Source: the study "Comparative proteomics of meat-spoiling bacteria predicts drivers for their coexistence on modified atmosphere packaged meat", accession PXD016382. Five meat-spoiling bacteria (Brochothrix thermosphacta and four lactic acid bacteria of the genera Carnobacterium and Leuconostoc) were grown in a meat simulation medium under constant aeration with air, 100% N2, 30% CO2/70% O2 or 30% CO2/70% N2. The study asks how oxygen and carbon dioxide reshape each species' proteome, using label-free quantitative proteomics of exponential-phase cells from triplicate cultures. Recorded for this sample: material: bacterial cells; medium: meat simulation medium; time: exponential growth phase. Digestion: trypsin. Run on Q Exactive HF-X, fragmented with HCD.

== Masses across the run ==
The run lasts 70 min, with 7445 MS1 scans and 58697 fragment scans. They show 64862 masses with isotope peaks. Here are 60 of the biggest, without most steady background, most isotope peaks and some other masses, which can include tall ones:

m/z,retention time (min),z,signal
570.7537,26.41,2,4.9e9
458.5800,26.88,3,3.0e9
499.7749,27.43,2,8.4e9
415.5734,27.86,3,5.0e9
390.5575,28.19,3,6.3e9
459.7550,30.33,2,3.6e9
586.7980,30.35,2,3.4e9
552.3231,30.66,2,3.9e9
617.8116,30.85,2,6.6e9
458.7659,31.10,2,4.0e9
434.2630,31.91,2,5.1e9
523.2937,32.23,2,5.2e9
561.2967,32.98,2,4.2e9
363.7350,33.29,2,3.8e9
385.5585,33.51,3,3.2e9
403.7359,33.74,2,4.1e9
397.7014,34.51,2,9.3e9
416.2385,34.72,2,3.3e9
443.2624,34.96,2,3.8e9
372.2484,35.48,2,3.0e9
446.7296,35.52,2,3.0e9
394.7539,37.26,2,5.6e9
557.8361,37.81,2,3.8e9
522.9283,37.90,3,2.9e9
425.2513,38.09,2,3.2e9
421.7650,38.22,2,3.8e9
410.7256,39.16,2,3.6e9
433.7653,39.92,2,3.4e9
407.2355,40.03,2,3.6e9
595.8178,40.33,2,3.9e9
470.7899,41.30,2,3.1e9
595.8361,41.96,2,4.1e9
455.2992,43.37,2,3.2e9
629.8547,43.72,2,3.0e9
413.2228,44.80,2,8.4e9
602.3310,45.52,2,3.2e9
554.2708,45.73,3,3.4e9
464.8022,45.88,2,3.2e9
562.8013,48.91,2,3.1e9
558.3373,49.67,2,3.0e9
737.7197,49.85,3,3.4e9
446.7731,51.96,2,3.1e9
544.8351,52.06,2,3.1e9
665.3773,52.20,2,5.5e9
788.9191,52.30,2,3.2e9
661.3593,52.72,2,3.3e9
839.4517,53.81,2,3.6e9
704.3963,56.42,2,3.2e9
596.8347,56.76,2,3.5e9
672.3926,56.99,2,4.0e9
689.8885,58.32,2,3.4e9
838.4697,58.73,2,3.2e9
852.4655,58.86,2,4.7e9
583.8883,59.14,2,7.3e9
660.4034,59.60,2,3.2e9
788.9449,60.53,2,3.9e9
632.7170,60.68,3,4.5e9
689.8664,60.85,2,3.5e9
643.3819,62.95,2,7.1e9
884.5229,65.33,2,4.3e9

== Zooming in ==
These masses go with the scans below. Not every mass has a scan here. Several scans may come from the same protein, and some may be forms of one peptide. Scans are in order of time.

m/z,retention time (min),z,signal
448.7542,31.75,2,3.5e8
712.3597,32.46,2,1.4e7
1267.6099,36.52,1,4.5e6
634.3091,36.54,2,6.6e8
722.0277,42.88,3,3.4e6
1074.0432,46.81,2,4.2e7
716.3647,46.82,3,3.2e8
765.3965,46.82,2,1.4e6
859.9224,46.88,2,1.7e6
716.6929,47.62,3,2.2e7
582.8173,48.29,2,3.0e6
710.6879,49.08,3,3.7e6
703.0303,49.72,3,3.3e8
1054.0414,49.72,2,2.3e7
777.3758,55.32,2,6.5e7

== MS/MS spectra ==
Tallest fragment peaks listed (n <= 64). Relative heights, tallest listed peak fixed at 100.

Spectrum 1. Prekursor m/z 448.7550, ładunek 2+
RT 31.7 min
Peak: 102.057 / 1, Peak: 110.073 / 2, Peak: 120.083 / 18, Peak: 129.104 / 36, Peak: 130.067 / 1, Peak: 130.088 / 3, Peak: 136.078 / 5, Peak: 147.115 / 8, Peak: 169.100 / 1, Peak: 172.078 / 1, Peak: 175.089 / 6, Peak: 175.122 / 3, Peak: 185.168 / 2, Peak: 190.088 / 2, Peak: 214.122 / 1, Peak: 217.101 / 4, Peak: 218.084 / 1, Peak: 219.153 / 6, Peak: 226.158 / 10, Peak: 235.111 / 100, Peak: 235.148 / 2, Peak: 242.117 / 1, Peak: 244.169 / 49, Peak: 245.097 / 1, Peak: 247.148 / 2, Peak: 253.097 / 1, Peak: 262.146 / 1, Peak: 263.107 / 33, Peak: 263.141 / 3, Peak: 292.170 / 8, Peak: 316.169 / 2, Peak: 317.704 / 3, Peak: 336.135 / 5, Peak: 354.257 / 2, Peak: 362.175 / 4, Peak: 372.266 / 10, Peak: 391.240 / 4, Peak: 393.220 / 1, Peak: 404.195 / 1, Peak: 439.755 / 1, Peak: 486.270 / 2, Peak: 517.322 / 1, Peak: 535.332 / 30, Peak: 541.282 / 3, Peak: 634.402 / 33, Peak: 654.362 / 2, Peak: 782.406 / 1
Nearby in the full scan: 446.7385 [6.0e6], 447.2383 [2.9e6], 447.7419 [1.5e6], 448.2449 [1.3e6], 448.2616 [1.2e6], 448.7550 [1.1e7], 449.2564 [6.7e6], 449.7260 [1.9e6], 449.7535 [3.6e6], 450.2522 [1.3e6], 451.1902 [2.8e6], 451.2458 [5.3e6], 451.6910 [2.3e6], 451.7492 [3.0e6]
Ranked matches:
1. DFVYKPK - 99%
Source protein: Putative NAD-disulfide oxidoreductase (BTBSAS_220014, A0A2X0S4Y5)
Fragment matches: 235.111 is a2, 244.169 is y2, 129.104 is y1-18, 634.402 is y5, 263.107 is b2, 535.332 is y4, 120.083 is imm F, 226.158 is y2-18, 372.266 is y3, 147.115 is y1, 292.170 is internal-YK, 219.153 is internal-FV-28, 136.078 is imm Y, 391.240 is y6^2, 362.175 is b3, 130.088 is y1-17, 317.704 is y5^2, 263.141 is internal-VY, 235.148 is internal-VY-28, 247.148 is internal-FV, 354.257 is y3-18, 245.097 is b2-18, 517.322 is y4-18

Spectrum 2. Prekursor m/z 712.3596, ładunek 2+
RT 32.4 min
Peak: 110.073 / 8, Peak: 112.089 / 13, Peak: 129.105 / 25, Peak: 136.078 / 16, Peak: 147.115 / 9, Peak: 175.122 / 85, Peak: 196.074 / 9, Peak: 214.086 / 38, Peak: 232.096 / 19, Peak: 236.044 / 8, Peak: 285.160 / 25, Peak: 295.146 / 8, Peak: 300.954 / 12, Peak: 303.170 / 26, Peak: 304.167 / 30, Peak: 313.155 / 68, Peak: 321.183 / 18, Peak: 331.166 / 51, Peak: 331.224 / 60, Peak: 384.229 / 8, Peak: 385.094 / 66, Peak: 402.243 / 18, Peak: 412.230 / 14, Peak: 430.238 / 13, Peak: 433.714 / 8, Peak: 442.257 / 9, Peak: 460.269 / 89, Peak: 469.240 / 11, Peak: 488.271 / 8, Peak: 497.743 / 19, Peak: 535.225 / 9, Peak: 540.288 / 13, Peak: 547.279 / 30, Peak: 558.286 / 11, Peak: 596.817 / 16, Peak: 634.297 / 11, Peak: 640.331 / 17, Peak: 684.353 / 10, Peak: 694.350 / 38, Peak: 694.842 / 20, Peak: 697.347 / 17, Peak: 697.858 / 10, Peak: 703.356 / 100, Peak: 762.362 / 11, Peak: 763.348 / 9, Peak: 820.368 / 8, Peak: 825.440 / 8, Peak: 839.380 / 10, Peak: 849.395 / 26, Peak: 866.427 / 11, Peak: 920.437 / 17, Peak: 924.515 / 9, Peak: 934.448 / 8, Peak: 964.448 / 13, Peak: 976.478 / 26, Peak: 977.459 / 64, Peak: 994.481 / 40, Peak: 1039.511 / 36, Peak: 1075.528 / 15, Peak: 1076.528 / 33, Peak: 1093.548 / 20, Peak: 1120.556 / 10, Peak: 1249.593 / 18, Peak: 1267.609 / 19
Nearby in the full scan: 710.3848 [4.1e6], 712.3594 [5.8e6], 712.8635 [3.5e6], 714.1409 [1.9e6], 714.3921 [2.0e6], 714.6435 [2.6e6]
Ranked matches:
1. GSSVVGASGFDERR - 99%
Source protein: Putative NAD-disulfide oxidoreductase (BTBSAS_220014, A0A2X0S4Y5)
Fragment matches: 703.356 is p-18^2, 460.269 is y3, 175.122 is y1, 313.155 is b4-18, 977.459 is y9-17, 331.224 is y2, 331.166 is b4, 994.481 is y9, 214.086 is b3-18, 1076.528 is y10-17, 547.279 is y10^2, 303.170 is a4, 976.478 is y9-18, 849.395 is y7-17, 1093.548 is y10, 497.743 is y9^2, 232.096 is b3, 1249.593 is b13, 920.437 is y8-17, 640.331 is y12^2, 596.817 is y11^2, 1075.528 is y10-18, 412.230 is b5-18, 112.089 is imm R-17, 430.238 is b5, 540.288 is b7-18, 964.448 is b11, 866.427 is y7, 762.362 is y6-17, 469.240 is b6-18, 558.286 is b7, 442.257 is y3-18, 433.714 is y7^2

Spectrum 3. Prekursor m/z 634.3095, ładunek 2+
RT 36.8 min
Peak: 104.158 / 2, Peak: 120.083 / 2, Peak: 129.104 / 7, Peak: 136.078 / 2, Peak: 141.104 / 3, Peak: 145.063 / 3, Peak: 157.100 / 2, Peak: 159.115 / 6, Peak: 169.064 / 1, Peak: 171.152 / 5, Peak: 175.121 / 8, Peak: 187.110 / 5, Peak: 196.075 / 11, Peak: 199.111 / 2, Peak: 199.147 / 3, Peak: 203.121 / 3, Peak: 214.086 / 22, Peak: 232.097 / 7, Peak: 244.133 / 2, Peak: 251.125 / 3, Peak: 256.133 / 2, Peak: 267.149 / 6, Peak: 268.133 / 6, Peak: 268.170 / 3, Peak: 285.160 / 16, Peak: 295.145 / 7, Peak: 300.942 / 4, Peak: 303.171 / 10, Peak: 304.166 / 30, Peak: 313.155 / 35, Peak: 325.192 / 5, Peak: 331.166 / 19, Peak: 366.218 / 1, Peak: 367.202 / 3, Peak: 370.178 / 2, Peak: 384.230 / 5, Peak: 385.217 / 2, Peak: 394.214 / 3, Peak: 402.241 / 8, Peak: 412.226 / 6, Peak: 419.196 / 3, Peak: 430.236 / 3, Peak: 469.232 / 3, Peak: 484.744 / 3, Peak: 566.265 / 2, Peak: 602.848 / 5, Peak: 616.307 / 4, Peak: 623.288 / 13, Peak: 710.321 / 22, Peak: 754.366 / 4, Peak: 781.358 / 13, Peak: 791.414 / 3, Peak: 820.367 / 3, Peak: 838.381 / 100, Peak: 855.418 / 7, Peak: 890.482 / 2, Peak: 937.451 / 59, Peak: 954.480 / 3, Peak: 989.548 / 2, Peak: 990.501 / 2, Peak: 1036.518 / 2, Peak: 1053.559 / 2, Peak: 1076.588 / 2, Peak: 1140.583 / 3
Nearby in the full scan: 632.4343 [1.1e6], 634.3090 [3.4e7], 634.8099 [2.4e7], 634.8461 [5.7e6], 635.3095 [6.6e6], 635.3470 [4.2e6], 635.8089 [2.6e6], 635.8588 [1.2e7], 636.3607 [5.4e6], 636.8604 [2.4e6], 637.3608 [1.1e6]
Relative to scan 2, this peptide measures about 156.10 Da lighter. The peaks in common include scan 2's b3, b4, b5 and y1. Shifted by that mass, divided by the ion's charge: scan 2's y3 to 304.166 (y2 here), y7 to 710.321 (y6 here), y9 to 838.381 (y8 here), y10 to 937.451 (y9 here), y10^2 to 469.232 (y9^2 here).
Ranked matches:
1. GSSVVGASGFDER - 99%
Source protein: Putative NAD-disulfide oxidoreductase (BTBSAS_220014, A0A2X0S4Y5)
Fragment matches: 838.381 is y8, 937.451 is y9, 313.155 is b4-18, 304.166 is y2, 710.321 is y6, 214.086 is b3-18, 331.166 is b4, 781.358 is y7, 623.288 is y5, 303.171 is a4, 402.241 is a5, 175.121 is y1, 129.104 is internal-VG-28, 232.097 is b3, 159.115 is internal-SV-28, 412.226 is b5-18, 187.110 is internal-SV, 171.152 is internal-VV-28, 469.232 is y9^2, 430.236 is b5, 145.063 is b2, 199.147 is internal-VV, 820.367 is y8-18, 419.196 is y3, 157.100 is internal-VG, 1036.518 is y10, 120.083 is imm F, 566.265 is y4
Likely also present: KSVVTGVEM[Oxidation]FR [z=2] - 754.366 is y6, 855.418 is y7, 954.480 is y8, 1053.559 is y9, 1140.583 is y10

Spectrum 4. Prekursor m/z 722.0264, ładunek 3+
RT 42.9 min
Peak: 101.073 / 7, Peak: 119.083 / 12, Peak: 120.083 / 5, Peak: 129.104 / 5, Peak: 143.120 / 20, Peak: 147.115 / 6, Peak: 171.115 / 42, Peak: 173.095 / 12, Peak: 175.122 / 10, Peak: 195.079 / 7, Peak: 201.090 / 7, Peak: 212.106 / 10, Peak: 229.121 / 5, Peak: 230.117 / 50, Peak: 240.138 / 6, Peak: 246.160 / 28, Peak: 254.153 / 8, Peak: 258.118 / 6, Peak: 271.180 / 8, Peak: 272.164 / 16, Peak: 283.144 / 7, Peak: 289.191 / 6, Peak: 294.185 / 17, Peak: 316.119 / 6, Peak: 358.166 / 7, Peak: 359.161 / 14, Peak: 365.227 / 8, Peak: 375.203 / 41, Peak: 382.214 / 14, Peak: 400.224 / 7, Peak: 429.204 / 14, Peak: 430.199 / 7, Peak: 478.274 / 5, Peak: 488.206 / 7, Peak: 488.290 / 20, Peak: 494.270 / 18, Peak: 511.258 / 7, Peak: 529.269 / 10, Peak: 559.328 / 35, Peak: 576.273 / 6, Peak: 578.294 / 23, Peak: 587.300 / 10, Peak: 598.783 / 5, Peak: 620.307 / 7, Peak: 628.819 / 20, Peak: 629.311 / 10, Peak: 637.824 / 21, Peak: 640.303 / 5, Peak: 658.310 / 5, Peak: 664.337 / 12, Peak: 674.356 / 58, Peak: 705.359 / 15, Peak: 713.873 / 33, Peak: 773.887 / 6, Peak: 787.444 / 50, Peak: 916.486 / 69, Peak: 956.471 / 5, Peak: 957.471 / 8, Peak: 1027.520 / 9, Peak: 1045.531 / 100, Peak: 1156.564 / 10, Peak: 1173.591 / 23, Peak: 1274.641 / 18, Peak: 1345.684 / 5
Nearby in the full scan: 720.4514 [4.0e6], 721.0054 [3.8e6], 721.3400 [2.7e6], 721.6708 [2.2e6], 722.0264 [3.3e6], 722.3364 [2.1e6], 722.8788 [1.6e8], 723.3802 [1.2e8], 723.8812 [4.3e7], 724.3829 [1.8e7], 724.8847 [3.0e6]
Ranked matches: no confident match

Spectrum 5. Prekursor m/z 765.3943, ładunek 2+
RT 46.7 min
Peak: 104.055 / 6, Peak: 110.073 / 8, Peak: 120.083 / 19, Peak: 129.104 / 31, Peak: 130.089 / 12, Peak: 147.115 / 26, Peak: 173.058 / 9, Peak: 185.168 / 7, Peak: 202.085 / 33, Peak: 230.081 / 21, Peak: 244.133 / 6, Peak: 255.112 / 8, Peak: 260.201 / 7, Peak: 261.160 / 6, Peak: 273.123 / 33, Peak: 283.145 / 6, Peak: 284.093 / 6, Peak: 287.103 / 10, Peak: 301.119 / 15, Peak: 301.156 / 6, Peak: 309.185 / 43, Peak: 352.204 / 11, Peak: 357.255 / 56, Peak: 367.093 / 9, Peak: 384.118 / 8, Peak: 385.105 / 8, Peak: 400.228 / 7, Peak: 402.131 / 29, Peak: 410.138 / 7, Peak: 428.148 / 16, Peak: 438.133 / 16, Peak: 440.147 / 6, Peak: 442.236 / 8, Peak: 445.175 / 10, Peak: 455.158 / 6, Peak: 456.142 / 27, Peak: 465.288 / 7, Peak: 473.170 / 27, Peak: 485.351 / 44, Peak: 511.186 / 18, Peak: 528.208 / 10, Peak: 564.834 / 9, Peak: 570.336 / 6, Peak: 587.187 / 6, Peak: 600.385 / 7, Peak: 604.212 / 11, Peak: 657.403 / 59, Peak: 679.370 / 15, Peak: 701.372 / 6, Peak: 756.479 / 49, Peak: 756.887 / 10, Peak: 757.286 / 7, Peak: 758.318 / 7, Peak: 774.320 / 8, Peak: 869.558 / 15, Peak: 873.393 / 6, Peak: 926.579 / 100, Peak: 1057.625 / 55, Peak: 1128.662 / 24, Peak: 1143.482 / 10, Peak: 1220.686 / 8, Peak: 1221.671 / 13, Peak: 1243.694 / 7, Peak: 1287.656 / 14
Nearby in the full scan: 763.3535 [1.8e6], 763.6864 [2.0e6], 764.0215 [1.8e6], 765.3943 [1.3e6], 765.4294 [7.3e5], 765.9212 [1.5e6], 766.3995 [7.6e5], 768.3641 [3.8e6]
Ranked matches:
1. GDNDAMGLVGDKPLK - 99%
Source protein: Putative NAD-disulfide oxidoreductase (BTBSAS_220014, A0A2X0S4Y5)
Fragment matches: 926.579 is y9, 657.403 is y6, 357.255 is y3, 1057.625 is y10, 756.479 is y7, 485.351 is y4, 202.085 is internal-DN-28, 129.104 is y1-18, 402.131 is b4, 473.170 is b5, 456.142 is b5-17, 147.115 is y1, 1128.662 is y11, 230.081 is internal-DN, 869.558 is y8, 301.119 is internal-NDA, 679.370 is y13^2, 130.089 is y1-17, 604.212 is b6, 287.103 is b3, 756.887 is p-17^2, 445.175 is a5, 173.058 is b2, 564.834 is y11^2, 774.320 is b8, 385.105 is b4-17, 384.118 is b4-18, 400.228 is internal-VGDK, 757.286 is b8-17, 600.385 is y5, 260.201 is y2, 1243.694 is y12, 301.156 is internal-GDK, 455.158 is b5-18, 587.187 is b6-17, 104.055 is imm M, 244.133 is internal-DK, 873.393 is b9

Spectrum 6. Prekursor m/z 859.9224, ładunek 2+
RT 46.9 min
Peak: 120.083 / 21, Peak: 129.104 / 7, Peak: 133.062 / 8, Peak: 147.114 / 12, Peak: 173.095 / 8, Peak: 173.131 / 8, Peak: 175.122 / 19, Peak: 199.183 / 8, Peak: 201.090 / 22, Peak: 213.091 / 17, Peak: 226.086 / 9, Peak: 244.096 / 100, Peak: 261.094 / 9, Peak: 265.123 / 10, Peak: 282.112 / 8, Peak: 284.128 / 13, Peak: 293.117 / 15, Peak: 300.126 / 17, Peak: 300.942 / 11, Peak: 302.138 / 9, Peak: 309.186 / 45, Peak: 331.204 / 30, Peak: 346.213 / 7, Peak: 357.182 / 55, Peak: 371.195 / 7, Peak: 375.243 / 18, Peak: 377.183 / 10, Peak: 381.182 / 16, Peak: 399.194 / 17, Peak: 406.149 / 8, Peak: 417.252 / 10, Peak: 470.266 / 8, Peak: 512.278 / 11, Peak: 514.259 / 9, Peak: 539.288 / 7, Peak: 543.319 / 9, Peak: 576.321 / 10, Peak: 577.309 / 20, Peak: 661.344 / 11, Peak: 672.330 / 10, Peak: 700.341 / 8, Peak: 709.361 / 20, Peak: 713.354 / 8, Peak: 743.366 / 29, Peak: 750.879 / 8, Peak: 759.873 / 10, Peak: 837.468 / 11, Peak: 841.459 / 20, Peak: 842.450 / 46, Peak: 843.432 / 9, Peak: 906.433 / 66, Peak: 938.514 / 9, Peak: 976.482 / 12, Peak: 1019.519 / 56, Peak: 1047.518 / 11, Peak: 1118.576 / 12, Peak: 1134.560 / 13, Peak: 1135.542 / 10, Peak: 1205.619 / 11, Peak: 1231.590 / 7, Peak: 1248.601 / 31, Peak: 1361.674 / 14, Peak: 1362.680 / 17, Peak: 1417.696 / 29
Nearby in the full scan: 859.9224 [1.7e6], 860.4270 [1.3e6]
Ranked matches:
1. EATPDSVIYADGE[Dehydrated]ELK - 35%
2. EATPDSVIYADGEE[Dehydrated]LK - 35%
3. EATPDSVIYAD[Dehydrated]GEELK - 20%
Source protein: Putative NAD-disulfide oxidoreductase (BTBSAS_220014, A0A2X0S4Y5)
Fragment matches under the best match: 244.096 is internal-ADG, 906.433 is y8, 1019.519 is y9, 1417.696 is y13, 743.366 is y7, 201.090 is b2, 709.361 is y13^2, 399.194 is b4, 381.182 is b4-18, 284.128 is b3-18, 147.114 is y1, 1118.576 is y10, 976.482 is b9, 1205.619 is y11, 1047.518 is b10, 512.278 is internal-PDSVI, 759.873 is y14^2, 672.330 is y6, 302.138 is b3, 750.879 is y14-18^2, 173.095 is a2, 700.341 is y13-18^2, 129.104 is y1-18, 371.195 is a4, 539.288 is y5-18

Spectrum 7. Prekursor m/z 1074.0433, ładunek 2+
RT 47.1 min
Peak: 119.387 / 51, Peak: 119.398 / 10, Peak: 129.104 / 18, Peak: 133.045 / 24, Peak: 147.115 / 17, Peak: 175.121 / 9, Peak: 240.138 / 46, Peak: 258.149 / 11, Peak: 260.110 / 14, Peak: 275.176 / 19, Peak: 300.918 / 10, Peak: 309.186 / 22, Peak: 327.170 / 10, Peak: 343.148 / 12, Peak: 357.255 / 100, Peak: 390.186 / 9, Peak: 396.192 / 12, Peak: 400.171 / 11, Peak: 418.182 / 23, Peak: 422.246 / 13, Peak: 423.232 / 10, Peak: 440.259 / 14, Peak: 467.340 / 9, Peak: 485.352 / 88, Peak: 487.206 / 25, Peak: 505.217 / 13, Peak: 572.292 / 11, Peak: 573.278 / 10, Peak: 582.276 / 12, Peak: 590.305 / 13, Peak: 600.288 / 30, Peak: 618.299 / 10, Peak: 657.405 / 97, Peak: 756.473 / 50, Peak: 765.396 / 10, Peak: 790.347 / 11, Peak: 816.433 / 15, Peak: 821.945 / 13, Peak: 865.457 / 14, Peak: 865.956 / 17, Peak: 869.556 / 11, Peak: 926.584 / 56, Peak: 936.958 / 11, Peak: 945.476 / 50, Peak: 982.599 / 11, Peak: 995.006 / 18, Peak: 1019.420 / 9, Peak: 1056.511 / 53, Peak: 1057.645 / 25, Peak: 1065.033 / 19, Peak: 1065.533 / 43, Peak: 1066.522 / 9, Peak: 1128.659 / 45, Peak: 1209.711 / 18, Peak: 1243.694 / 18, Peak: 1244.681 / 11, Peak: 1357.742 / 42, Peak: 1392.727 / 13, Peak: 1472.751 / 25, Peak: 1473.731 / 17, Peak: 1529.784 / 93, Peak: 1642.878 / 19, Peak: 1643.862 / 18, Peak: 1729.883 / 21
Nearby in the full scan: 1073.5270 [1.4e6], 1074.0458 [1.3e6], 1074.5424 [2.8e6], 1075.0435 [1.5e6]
Relative to scan 5, the neutral mass is about 617.30 Da heavier. The two peak together, so the shorter may have broken off the longer in the ion source. The peaks in common include that scan's y3, y4, y6, y7, y8, y9, y11 and y12. Moved by the same mass: scan 5's b2 to 790.347 (b8 here), b4 to 1019.420 (b10 here).
Ranked matches:
1. GTVC[Carbamidomethyl]SLGDNDAMGLVGDKPLK - 99%
Source protein: Putative NAD-disulfide oxidoreductase (BTBSAS_220014, A0A2X0S4Y5)
Fragment matches: 357.255 is y3, 657.405 is y6, 1529.784 is y15, 485.352 is y4, 926.584 is y9, 945.476 is y18^2, 756.473 is y7, 240.138 is b3-18, 1128.659 is y11, 1065.533 is p-17^2, 1357.742 is y13, 600.288 is b6-18, 487.206 is b5-18, 1472.751 is y14, 133.045 is imm C(cam), 418.182 is b4, 1729.883 is y17, 1065.033 is p-18^2, 1642.878 is y16, 1243.694 is y12, 129.104 is y1-18, 995.006 is y19^2, 865.956 is y17^2 M+1, 147.115 is y1, 865.457 is y17^2, 260.110 is internal-VC[Carbamidomethyl], 821.945 is y16^2, 590.305 is a6, 505.217 is b5, 400.171 is b4-18, 869.556 is y8, 936.958 is y18-17^2, 258.149 is b3, 790.347 is b8, 618.299 is b6, 765.396 is y15^2, 1019.420 is b10, 467.340 is y4-18, 390.186 is a4

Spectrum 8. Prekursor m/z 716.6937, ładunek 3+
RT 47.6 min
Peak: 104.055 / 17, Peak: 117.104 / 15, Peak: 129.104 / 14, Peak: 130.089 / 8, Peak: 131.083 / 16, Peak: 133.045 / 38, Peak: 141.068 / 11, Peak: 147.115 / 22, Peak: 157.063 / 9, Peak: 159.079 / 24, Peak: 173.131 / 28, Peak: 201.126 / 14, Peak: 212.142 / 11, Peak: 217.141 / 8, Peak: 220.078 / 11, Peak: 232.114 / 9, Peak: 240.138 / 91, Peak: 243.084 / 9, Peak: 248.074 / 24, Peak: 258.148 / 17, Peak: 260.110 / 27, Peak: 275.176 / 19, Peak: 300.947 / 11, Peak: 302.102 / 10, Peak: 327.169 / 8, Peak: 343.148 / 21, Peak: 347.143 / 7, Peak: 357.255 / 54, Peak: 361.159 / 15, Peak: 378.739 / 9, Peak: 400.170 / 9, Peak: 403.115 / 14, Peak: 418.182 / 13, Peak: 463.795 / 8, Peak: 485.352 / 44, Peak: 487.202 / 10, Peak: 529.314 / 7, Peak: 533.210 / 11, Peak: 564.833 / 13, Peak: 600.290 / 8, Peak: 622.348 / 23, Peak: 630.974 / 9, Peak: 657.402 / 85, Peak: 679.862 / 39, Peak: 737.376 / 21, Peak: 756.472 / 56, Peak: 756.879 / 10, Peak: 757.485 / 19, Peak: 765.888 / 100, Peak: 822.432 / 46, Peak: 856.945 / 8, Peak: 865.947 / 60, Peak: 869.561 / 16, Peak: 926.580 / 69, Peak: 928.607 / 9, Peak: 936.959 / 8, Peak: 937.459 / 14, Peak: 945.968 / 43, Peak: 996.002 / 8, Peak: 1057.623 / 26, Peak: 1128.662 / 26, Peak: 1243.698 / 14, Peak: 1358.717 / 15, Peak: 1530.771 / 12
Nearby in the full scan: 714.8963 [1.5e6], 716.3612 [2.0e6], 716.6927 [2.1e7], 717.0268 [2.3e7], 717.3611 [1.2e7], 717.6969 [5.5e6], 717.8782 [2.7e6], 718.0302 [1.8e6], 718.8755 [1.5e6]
Relative to scan 7, this peptide measures about 0.99 Da heavier. The peaks in common include that scan's y3, y4, y6, y7, y8, y9, y11 and y12. Moved by the same mass, divided by the ion's charge: scan 7's y13 to 1358.717, y15 to 1530.771, y15^2 to 765.888, y16^2 to 822.432, y17^2 to 865.947.
Ranked matches:
1. GTVC[Carbamidomethyl]SLGDN[Deamidated]DAMGLVGDKPLK - 99%
Source protein: Putative NAD-disulfide oxidoreductase (BTBSAS_220014, A0A2X0S4Y5)
Fragment matches: 765.888 is y15^2, 240.138 is b3-18, 657.402 is y6, 926.580 is y9, 865.947 is y17^2, 756.472 is y7, 357.255 is y3, 822.432 is y16^2, 485.352 is y4, 945.968 is y18^2, 679.862 is y13^2, 133.045 is imm C(cam), 173.131 is internal-TV-28, 260.110 is internal-VC[Carbamidomethyl], 1128.662 is y11, 1057.623 is y10, 159.079 is b2, 248.074 is internal-C[Carbamidomethyl]S, 622.348 is y12^2, 147.115 is y1, 343.148 is internal-TVC[Carbamidomethyl]-18, 737.376 is y14^2, 104.055 is imm M, 258.148 is b3, 869.561 is y8, 131.083 is a2, 361.159 is internal-TVC[Carbamidomethyl], 1358.717 is y13, 403.115 is internal-GDN[Deamidated]D, 1243.698 is y12, 937.459 is y18-17^2, 201.126 is internal-TV, 129.104 is y1-18, 564.833 is y11^2, 418.182 is b4, 1530.771 is y15, 141.068 is b2-18, 220.078 is internal-C[Carbamidomethyl]S-28, 302.102 is internal-N[Deamidated]DA, 756.879 is y15-18^2, 487.202 is b5-18, 630.974 is y18^3, 378.739 is y7^2, 400.170 is b4-18, 232.114 is internal-VC[Carbamidomethyl]-28, 856.945 is y17-18^2, 600.290 is b6-18, 463.795 is y9^2, 130.089 is y1-17, 936.959 is y18-18^2, 529.314 is y10^2, 347.143 is internal-VC[Carbamidomethyl]S

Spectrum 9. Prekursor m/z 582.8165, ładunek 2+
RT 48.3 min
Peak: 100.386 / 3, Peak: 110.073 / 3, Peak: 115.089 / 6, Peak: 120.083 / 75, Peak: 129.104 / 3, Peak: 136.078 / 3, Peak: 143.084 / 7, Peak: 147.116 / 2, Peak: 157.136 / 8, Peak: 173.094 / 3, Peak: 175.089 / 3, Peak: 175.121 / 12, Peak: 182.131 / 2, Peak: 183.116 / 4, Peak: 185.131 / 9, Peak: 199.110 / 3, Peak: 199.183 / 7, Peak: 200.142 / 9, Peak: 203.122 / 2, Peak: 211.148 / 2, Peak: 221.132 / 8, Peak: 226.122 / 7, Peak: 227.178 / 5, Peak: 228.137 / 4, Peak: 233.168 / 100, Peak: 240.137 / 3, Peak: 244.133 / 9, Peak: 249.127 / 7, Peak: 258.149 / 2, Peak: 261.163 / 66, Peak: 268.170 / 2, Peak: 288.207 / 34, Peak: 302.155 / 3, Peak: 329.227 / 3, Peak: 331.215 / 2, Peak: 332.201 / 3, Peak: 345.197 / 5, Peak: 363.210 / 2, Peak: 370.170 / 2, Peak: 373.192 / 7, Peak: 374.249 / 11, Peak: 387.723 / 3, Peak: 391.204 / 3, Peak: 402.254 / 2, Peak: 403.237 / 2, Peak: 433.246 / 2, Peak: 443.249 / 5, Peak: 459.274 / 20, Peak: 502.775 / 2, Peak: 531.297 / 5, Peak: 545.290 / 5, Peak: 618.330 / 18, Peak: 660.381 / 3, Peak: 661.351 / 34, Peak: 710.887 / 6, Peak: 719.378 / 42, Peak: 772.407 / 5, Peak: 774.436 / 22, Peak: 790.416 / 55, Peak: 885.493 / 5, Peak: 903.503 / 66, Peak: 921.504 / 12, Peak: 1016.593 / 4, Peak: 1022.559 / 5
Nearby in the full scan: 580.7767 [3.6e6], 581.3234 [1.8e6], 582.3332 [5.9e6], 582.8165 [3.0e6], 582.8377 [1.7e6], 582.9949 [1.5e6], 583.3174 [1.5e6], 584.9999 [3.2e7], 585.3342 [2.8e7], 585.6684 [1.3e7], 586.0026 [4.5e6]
Ranked matches:
1. AATFIW[Oxidation]GAGVR - 90%
Source protein: Putative NAD-disulfide oxidoreductase (BTBSAS_220014, A0A2X0S4Y5)
Fragment matches: 120.083 is imm F, 661.351 is y6, 774.436 is y7, 459.274 is y5, 175.121 is y1, 921.504 is y8, 244.133 is b3, 143.084 is b2, 226.122 is b3-18, 373.192 is b4-18, 115.089 is a2, 1022.559 is y9, 228.137 is internal-AGV, 387.723 is y7^2, 391.204 is b4, 363.210 is a4, 502.775 is y9-18^2, 331.215 is y3, 402.254 is y4

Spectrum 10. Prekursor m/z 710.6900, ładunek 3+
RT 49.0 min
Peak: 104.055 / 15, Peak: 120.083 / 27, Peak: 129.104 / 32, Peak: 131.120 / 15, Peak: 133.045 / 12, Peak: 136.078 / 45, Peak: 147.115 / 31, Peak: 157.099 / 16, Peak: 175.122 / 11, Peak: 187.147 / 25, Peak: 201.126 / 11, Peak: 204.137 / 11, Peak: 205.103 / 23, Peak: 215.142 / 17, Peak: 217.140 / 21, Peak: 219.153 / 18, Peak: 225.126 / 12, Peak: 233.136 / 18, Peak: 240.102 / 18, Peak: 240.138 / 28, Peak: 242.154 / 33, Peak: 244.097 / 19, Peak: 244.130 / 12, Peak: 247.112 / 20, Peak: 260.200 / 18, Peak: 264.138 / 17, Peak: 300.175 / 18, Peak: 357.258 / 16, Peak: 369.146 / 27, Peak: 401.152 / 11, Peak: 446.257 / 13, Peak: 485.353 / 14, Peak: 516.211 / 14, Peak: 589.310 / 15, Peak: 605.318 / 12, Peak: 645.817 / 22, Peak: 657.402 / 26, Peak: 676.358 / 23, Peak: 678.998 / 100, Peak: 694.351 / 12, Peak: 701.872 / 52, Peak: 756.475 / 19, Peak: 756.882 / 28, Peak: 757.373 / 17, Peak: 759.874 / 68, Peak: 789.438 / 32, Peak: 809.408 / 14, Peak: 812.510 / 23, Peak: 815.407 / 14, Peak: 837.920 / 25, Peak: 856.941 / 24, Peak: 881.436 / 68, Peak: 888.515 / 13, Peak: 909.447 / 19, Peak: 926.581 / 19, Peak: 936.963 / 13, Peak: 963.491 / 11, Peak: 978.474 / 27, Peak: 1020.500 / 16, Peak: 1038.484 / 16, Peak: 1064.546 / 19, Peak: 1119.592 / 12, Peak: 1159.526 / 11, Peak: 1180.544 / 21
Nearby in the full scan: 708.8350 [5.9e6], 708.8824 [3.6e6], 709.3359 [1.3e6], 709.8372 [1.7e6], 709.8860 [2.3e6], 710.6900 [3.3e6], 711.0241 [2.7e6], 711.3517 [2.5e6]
Ranked matches:
1. GTVC[Carbamidomethyl]SLGDN[Ammonia-loss]DAMGLVGDKPLK - 35%
Source protein: Putative NAD-disulfide oxidoreductase (BTBSAS_220014, A0A2X0S4Y5), if the peptide is right
Fragment matches: 129.104 is y1-18, 147.115 is y1, 240.138 is b3-18, 756.882 is y15^2, 657.402 is y6, 856.941 is y17^2, 756.475 is y7, 926.581 is y9, 260.200 is y2, 357.258 is y3, 104.055 is imm M, 485.353 is y4, 936.963 is y18^2, 133.045 is imm C(cam)

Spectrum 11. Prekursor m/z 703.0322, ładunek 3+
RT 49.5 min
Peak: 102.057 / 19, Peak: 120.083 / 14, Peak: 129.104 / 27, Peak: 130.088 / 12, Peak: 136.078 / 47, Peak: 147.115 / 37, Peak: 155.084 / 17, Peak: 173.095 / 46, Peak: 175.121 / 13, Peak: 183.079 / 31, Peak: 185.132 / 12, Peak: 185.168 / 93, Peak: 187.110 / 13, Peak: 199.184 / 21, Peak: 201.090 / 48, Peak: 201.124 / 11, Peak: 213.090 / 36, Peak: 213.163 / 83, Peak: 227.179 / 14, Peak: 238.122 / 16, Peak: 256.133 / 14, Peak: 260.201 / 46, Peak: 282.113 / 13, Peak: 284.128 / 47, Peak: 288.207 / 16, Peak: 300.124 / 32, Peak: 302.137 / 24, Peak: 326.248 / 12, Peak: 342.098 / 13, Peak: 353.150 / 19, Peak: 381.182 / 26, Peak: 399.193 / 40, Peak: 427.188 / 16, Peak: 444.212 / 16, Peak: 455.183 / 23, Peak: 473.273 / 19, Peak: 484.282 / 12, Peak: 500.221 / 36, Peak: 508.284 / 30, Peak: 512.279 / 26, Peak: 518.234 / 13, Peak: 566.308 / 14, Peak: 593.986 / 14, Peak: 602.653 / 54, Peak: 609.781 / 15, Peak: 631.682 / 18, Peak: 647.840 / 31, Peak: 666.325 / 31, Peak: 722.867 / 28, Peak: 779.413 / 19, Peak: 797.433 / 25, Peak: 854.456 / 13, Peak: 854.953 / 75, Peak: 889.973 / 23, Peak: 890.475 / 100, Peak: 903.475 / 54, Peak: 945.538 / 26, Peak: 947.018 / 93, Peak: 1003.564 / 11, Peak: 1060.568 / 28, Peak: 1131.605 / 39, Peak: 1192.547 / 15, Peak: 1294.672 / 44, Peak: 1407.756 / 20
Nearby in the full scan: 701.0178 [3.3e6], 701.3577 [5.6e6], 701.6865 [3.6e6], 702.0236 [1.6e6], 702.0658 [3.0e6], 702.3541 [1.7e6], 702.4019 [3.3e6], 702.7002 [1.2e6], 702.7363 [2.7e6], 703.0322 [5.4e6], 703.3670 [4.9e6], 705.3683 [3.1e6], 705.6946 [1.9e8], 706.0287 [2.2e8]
Ranked matches:
1. EATPDSVIYADGEELKEIK - 99%
Source protein: Putative NAD-disulfide oxidoreductase (BTBSAS_220014, A0A2X0S4Y5)
Fragment matches: 854.953 is y15^2, 602.653 is y16^3, 903.475 is y16^2, 201.090 is b2, 284.128 is b3-18, 136.078 is imm Y, 260.201 is y2, 173.095 is a2, 1294.672 is y11, 399.193 is b4, 1131.605 is y10, 147.115 is y1, 300.124 is internal-PDS, 183.079 is b2-18, 647.840 is y11^2, 1060.568 is y9, 129.104 is y1-18, 381.182 is b4-18, 945.538 is y8, 512.279 is internal-PDSVI, 797.433 is y14^2, 302.137 is b3, 1407.756 is y12, 473.273 is y8^2, 102.057 is a1, 566.308 is y10^2, 282.113 is internal-PDS-18, 130.088 is y1-17

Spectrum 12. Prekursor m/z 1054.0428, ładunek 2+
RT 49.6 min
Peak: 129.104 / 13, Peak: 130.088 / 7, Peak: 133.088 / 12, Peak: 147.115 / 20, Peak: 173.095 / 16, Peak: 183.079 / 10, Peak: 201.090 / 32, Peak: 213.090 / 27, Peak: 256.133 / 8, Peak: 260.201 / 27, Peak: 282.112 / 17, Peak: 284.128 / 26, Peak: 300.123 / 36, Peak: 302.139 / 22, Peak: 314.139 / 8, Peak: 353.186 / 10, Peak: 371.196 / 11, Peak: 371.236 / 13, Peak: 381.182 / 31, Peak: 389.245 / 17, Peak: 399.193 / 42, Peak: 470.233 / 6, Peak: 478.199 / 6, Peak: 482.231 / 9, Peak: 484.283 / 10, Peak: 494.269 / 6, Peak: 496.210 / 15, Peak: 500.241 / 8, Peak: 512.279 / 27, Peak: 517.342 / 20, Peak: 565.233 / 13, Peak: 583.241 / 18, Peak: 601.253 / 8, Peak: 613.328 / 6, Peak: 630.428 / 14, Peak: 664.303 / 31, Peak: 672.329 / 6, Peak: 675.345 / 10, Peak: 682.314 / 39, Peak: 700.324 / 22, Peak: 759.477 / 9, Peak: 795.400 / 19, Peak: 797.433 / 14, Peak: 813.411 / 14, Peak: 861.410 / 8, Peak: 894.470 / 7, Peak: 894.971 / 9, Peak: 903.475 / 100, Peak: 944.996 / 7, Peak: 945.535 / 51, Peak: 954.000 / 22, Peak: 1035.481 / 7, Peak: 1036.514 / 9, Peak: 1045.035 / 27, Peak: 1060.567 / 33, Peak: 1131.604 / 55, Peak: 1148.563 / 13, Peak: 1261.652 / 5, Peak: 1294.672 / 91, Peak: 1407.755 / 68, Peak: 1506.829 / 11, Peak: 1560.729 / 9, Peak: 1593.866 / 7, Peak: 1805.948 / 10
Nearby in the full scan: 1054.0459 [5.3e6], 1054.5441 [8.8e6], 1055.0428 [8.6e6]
Same neutral mass as scan 11, at another charge and at about the same time. Shared peaks include that scan's y2, y8, y9, y10, y11, y12, y14^2 and y16^2.
Ranked matches:
1. EATPDSVIYADGEELKEIK - 99%
Source protein: Putative NAD-disulfide oxidoreductase (BTBSAS_220014, A0A2X0S4Y5)
Fragment matches: 903.475 is y16^2, 1294.672 is y11, 1407.755 is y12, 1131.604 is y10, 945.535 is y8, 399.193 is b4, 682.314 is b7-18, 300.123 is internal-PDS, 1060.567 is y9, 201.090 is b2, 381.182 is b4-18, 1045.035 is p-18^2, 512.279 is internal-PDSVI, 213.090 is internal-PD, 260.201 is y2, 284.128 is b3-18, 700.324 is b7, 954.000 is y17^2, 302.139 is b3, 517.342 is y4, 147.115 is y1, 795.400 is b8-18, 583.241 is b6-18, 282.112 is internal-PDS-18, 389.245 is y3, 173.095 is a2, 496.210 is b5-18, 797.433 is y14^2, 813.411 is b8, 630.428 is y5, 129.104 is y1-18, 371.236 is y3-18, 1506.829 is y13, 371.196 is a4, 183.079 is b2-18, 1805.948 is y16, 675.345 is internal-PDSVIY, 759.477 is y6, 894.971 is y16-18^2 M+1, 601.253 is b6, 314.139 is internal-TPD, 1593.866 is y14, 130.088 is y1-17, 894.470 is y16-18^2, 944.996 is y17-18^2, 672.329 is a7

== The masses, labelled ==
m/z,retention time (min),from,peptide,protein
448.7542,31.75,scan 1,DFVYKPK,Putative NAD-disulfide oxidoreductase (A0A2X0S4Y5)
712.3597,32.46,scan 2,GSSVVGASGFDERR,Putative NAD-disulfide oxidoreductase (A0A2X0S4Y5)
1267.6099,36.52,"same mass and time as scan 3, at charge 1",GSSVVGASGFDER,Putative NAD-disulfide oxidoreductase (A0A2X0S4Y5)
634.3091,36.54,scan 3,GSSVVGASGFDER,Putative NAD-disulfide oxidoreductase (A0A2X0S4Y5)
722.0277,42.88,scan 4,unknown,-
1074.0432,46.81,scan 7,GTVC[Carbamidomethyl]SLGDNDAMGLVGDKPLK,Putative NAD-disulfide oxidoreductase (A0A2X0S4Y5)
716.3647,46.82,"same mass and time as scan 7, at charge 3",GTVC[Carbamidomethyl]SLGDNDAMGLVGDKPLK,Putative NAD-disulfide oxidoreductase (A0A2X0S4Y5)
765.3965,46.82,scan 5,GDNDAMGLVGDKPLK,Putative NAD-disulfide oxidoreductase (A0A2X0S4Y5)
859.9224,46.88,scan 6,EATPDSVIYADGE[Dehydrated]ELK (site uncertain),Putative NAD-disulfide oxidoreductase (A0A2X0S4Y5)
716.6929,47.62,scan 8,GTVC[Carbamidomethyl]SLGDN[Deamidated]DAMGLVGDKPLK,Putative NAD-disulfide oxidoreductase (A0A2X0S4Y5)
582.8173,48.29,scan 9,AATFIW[Oxidation]GAGVR,Putative NAD-disulfide oxidoreductase (A0A2X0S4Y5)
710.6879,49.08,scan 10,GTVC[Carbamidomethyl]SLGDN[Ammonia-loss]DAMGLVGDKPLK (only a guess),"Putative NAD-disulfide oxidoreductase (A0A2X0S4Y5), if the peptide is right"
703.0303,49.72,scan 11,EATPDSVIYADGEELKEIK,Putative NAD-disulfide oxidoreductase (A0A2X0S4Y5)
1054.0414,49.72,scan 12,EATPDSVIYADGEELKEIK,Putative NAD-disulfide oxidoreductase (A0A2X0S4Y5)
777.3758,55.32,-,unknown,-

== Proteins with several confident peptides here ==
- Scans 1, 2, 3, 5, 6, 7, 8, 9, 11 and 12: 8 peptides of Putative NAD-disulfide oxidoreductase (BTBSAS_220014, A0A2X0S4Y5). These scans cover residues 231-274 and 338-365 of its 400 residues. Scan 10 may belong here too.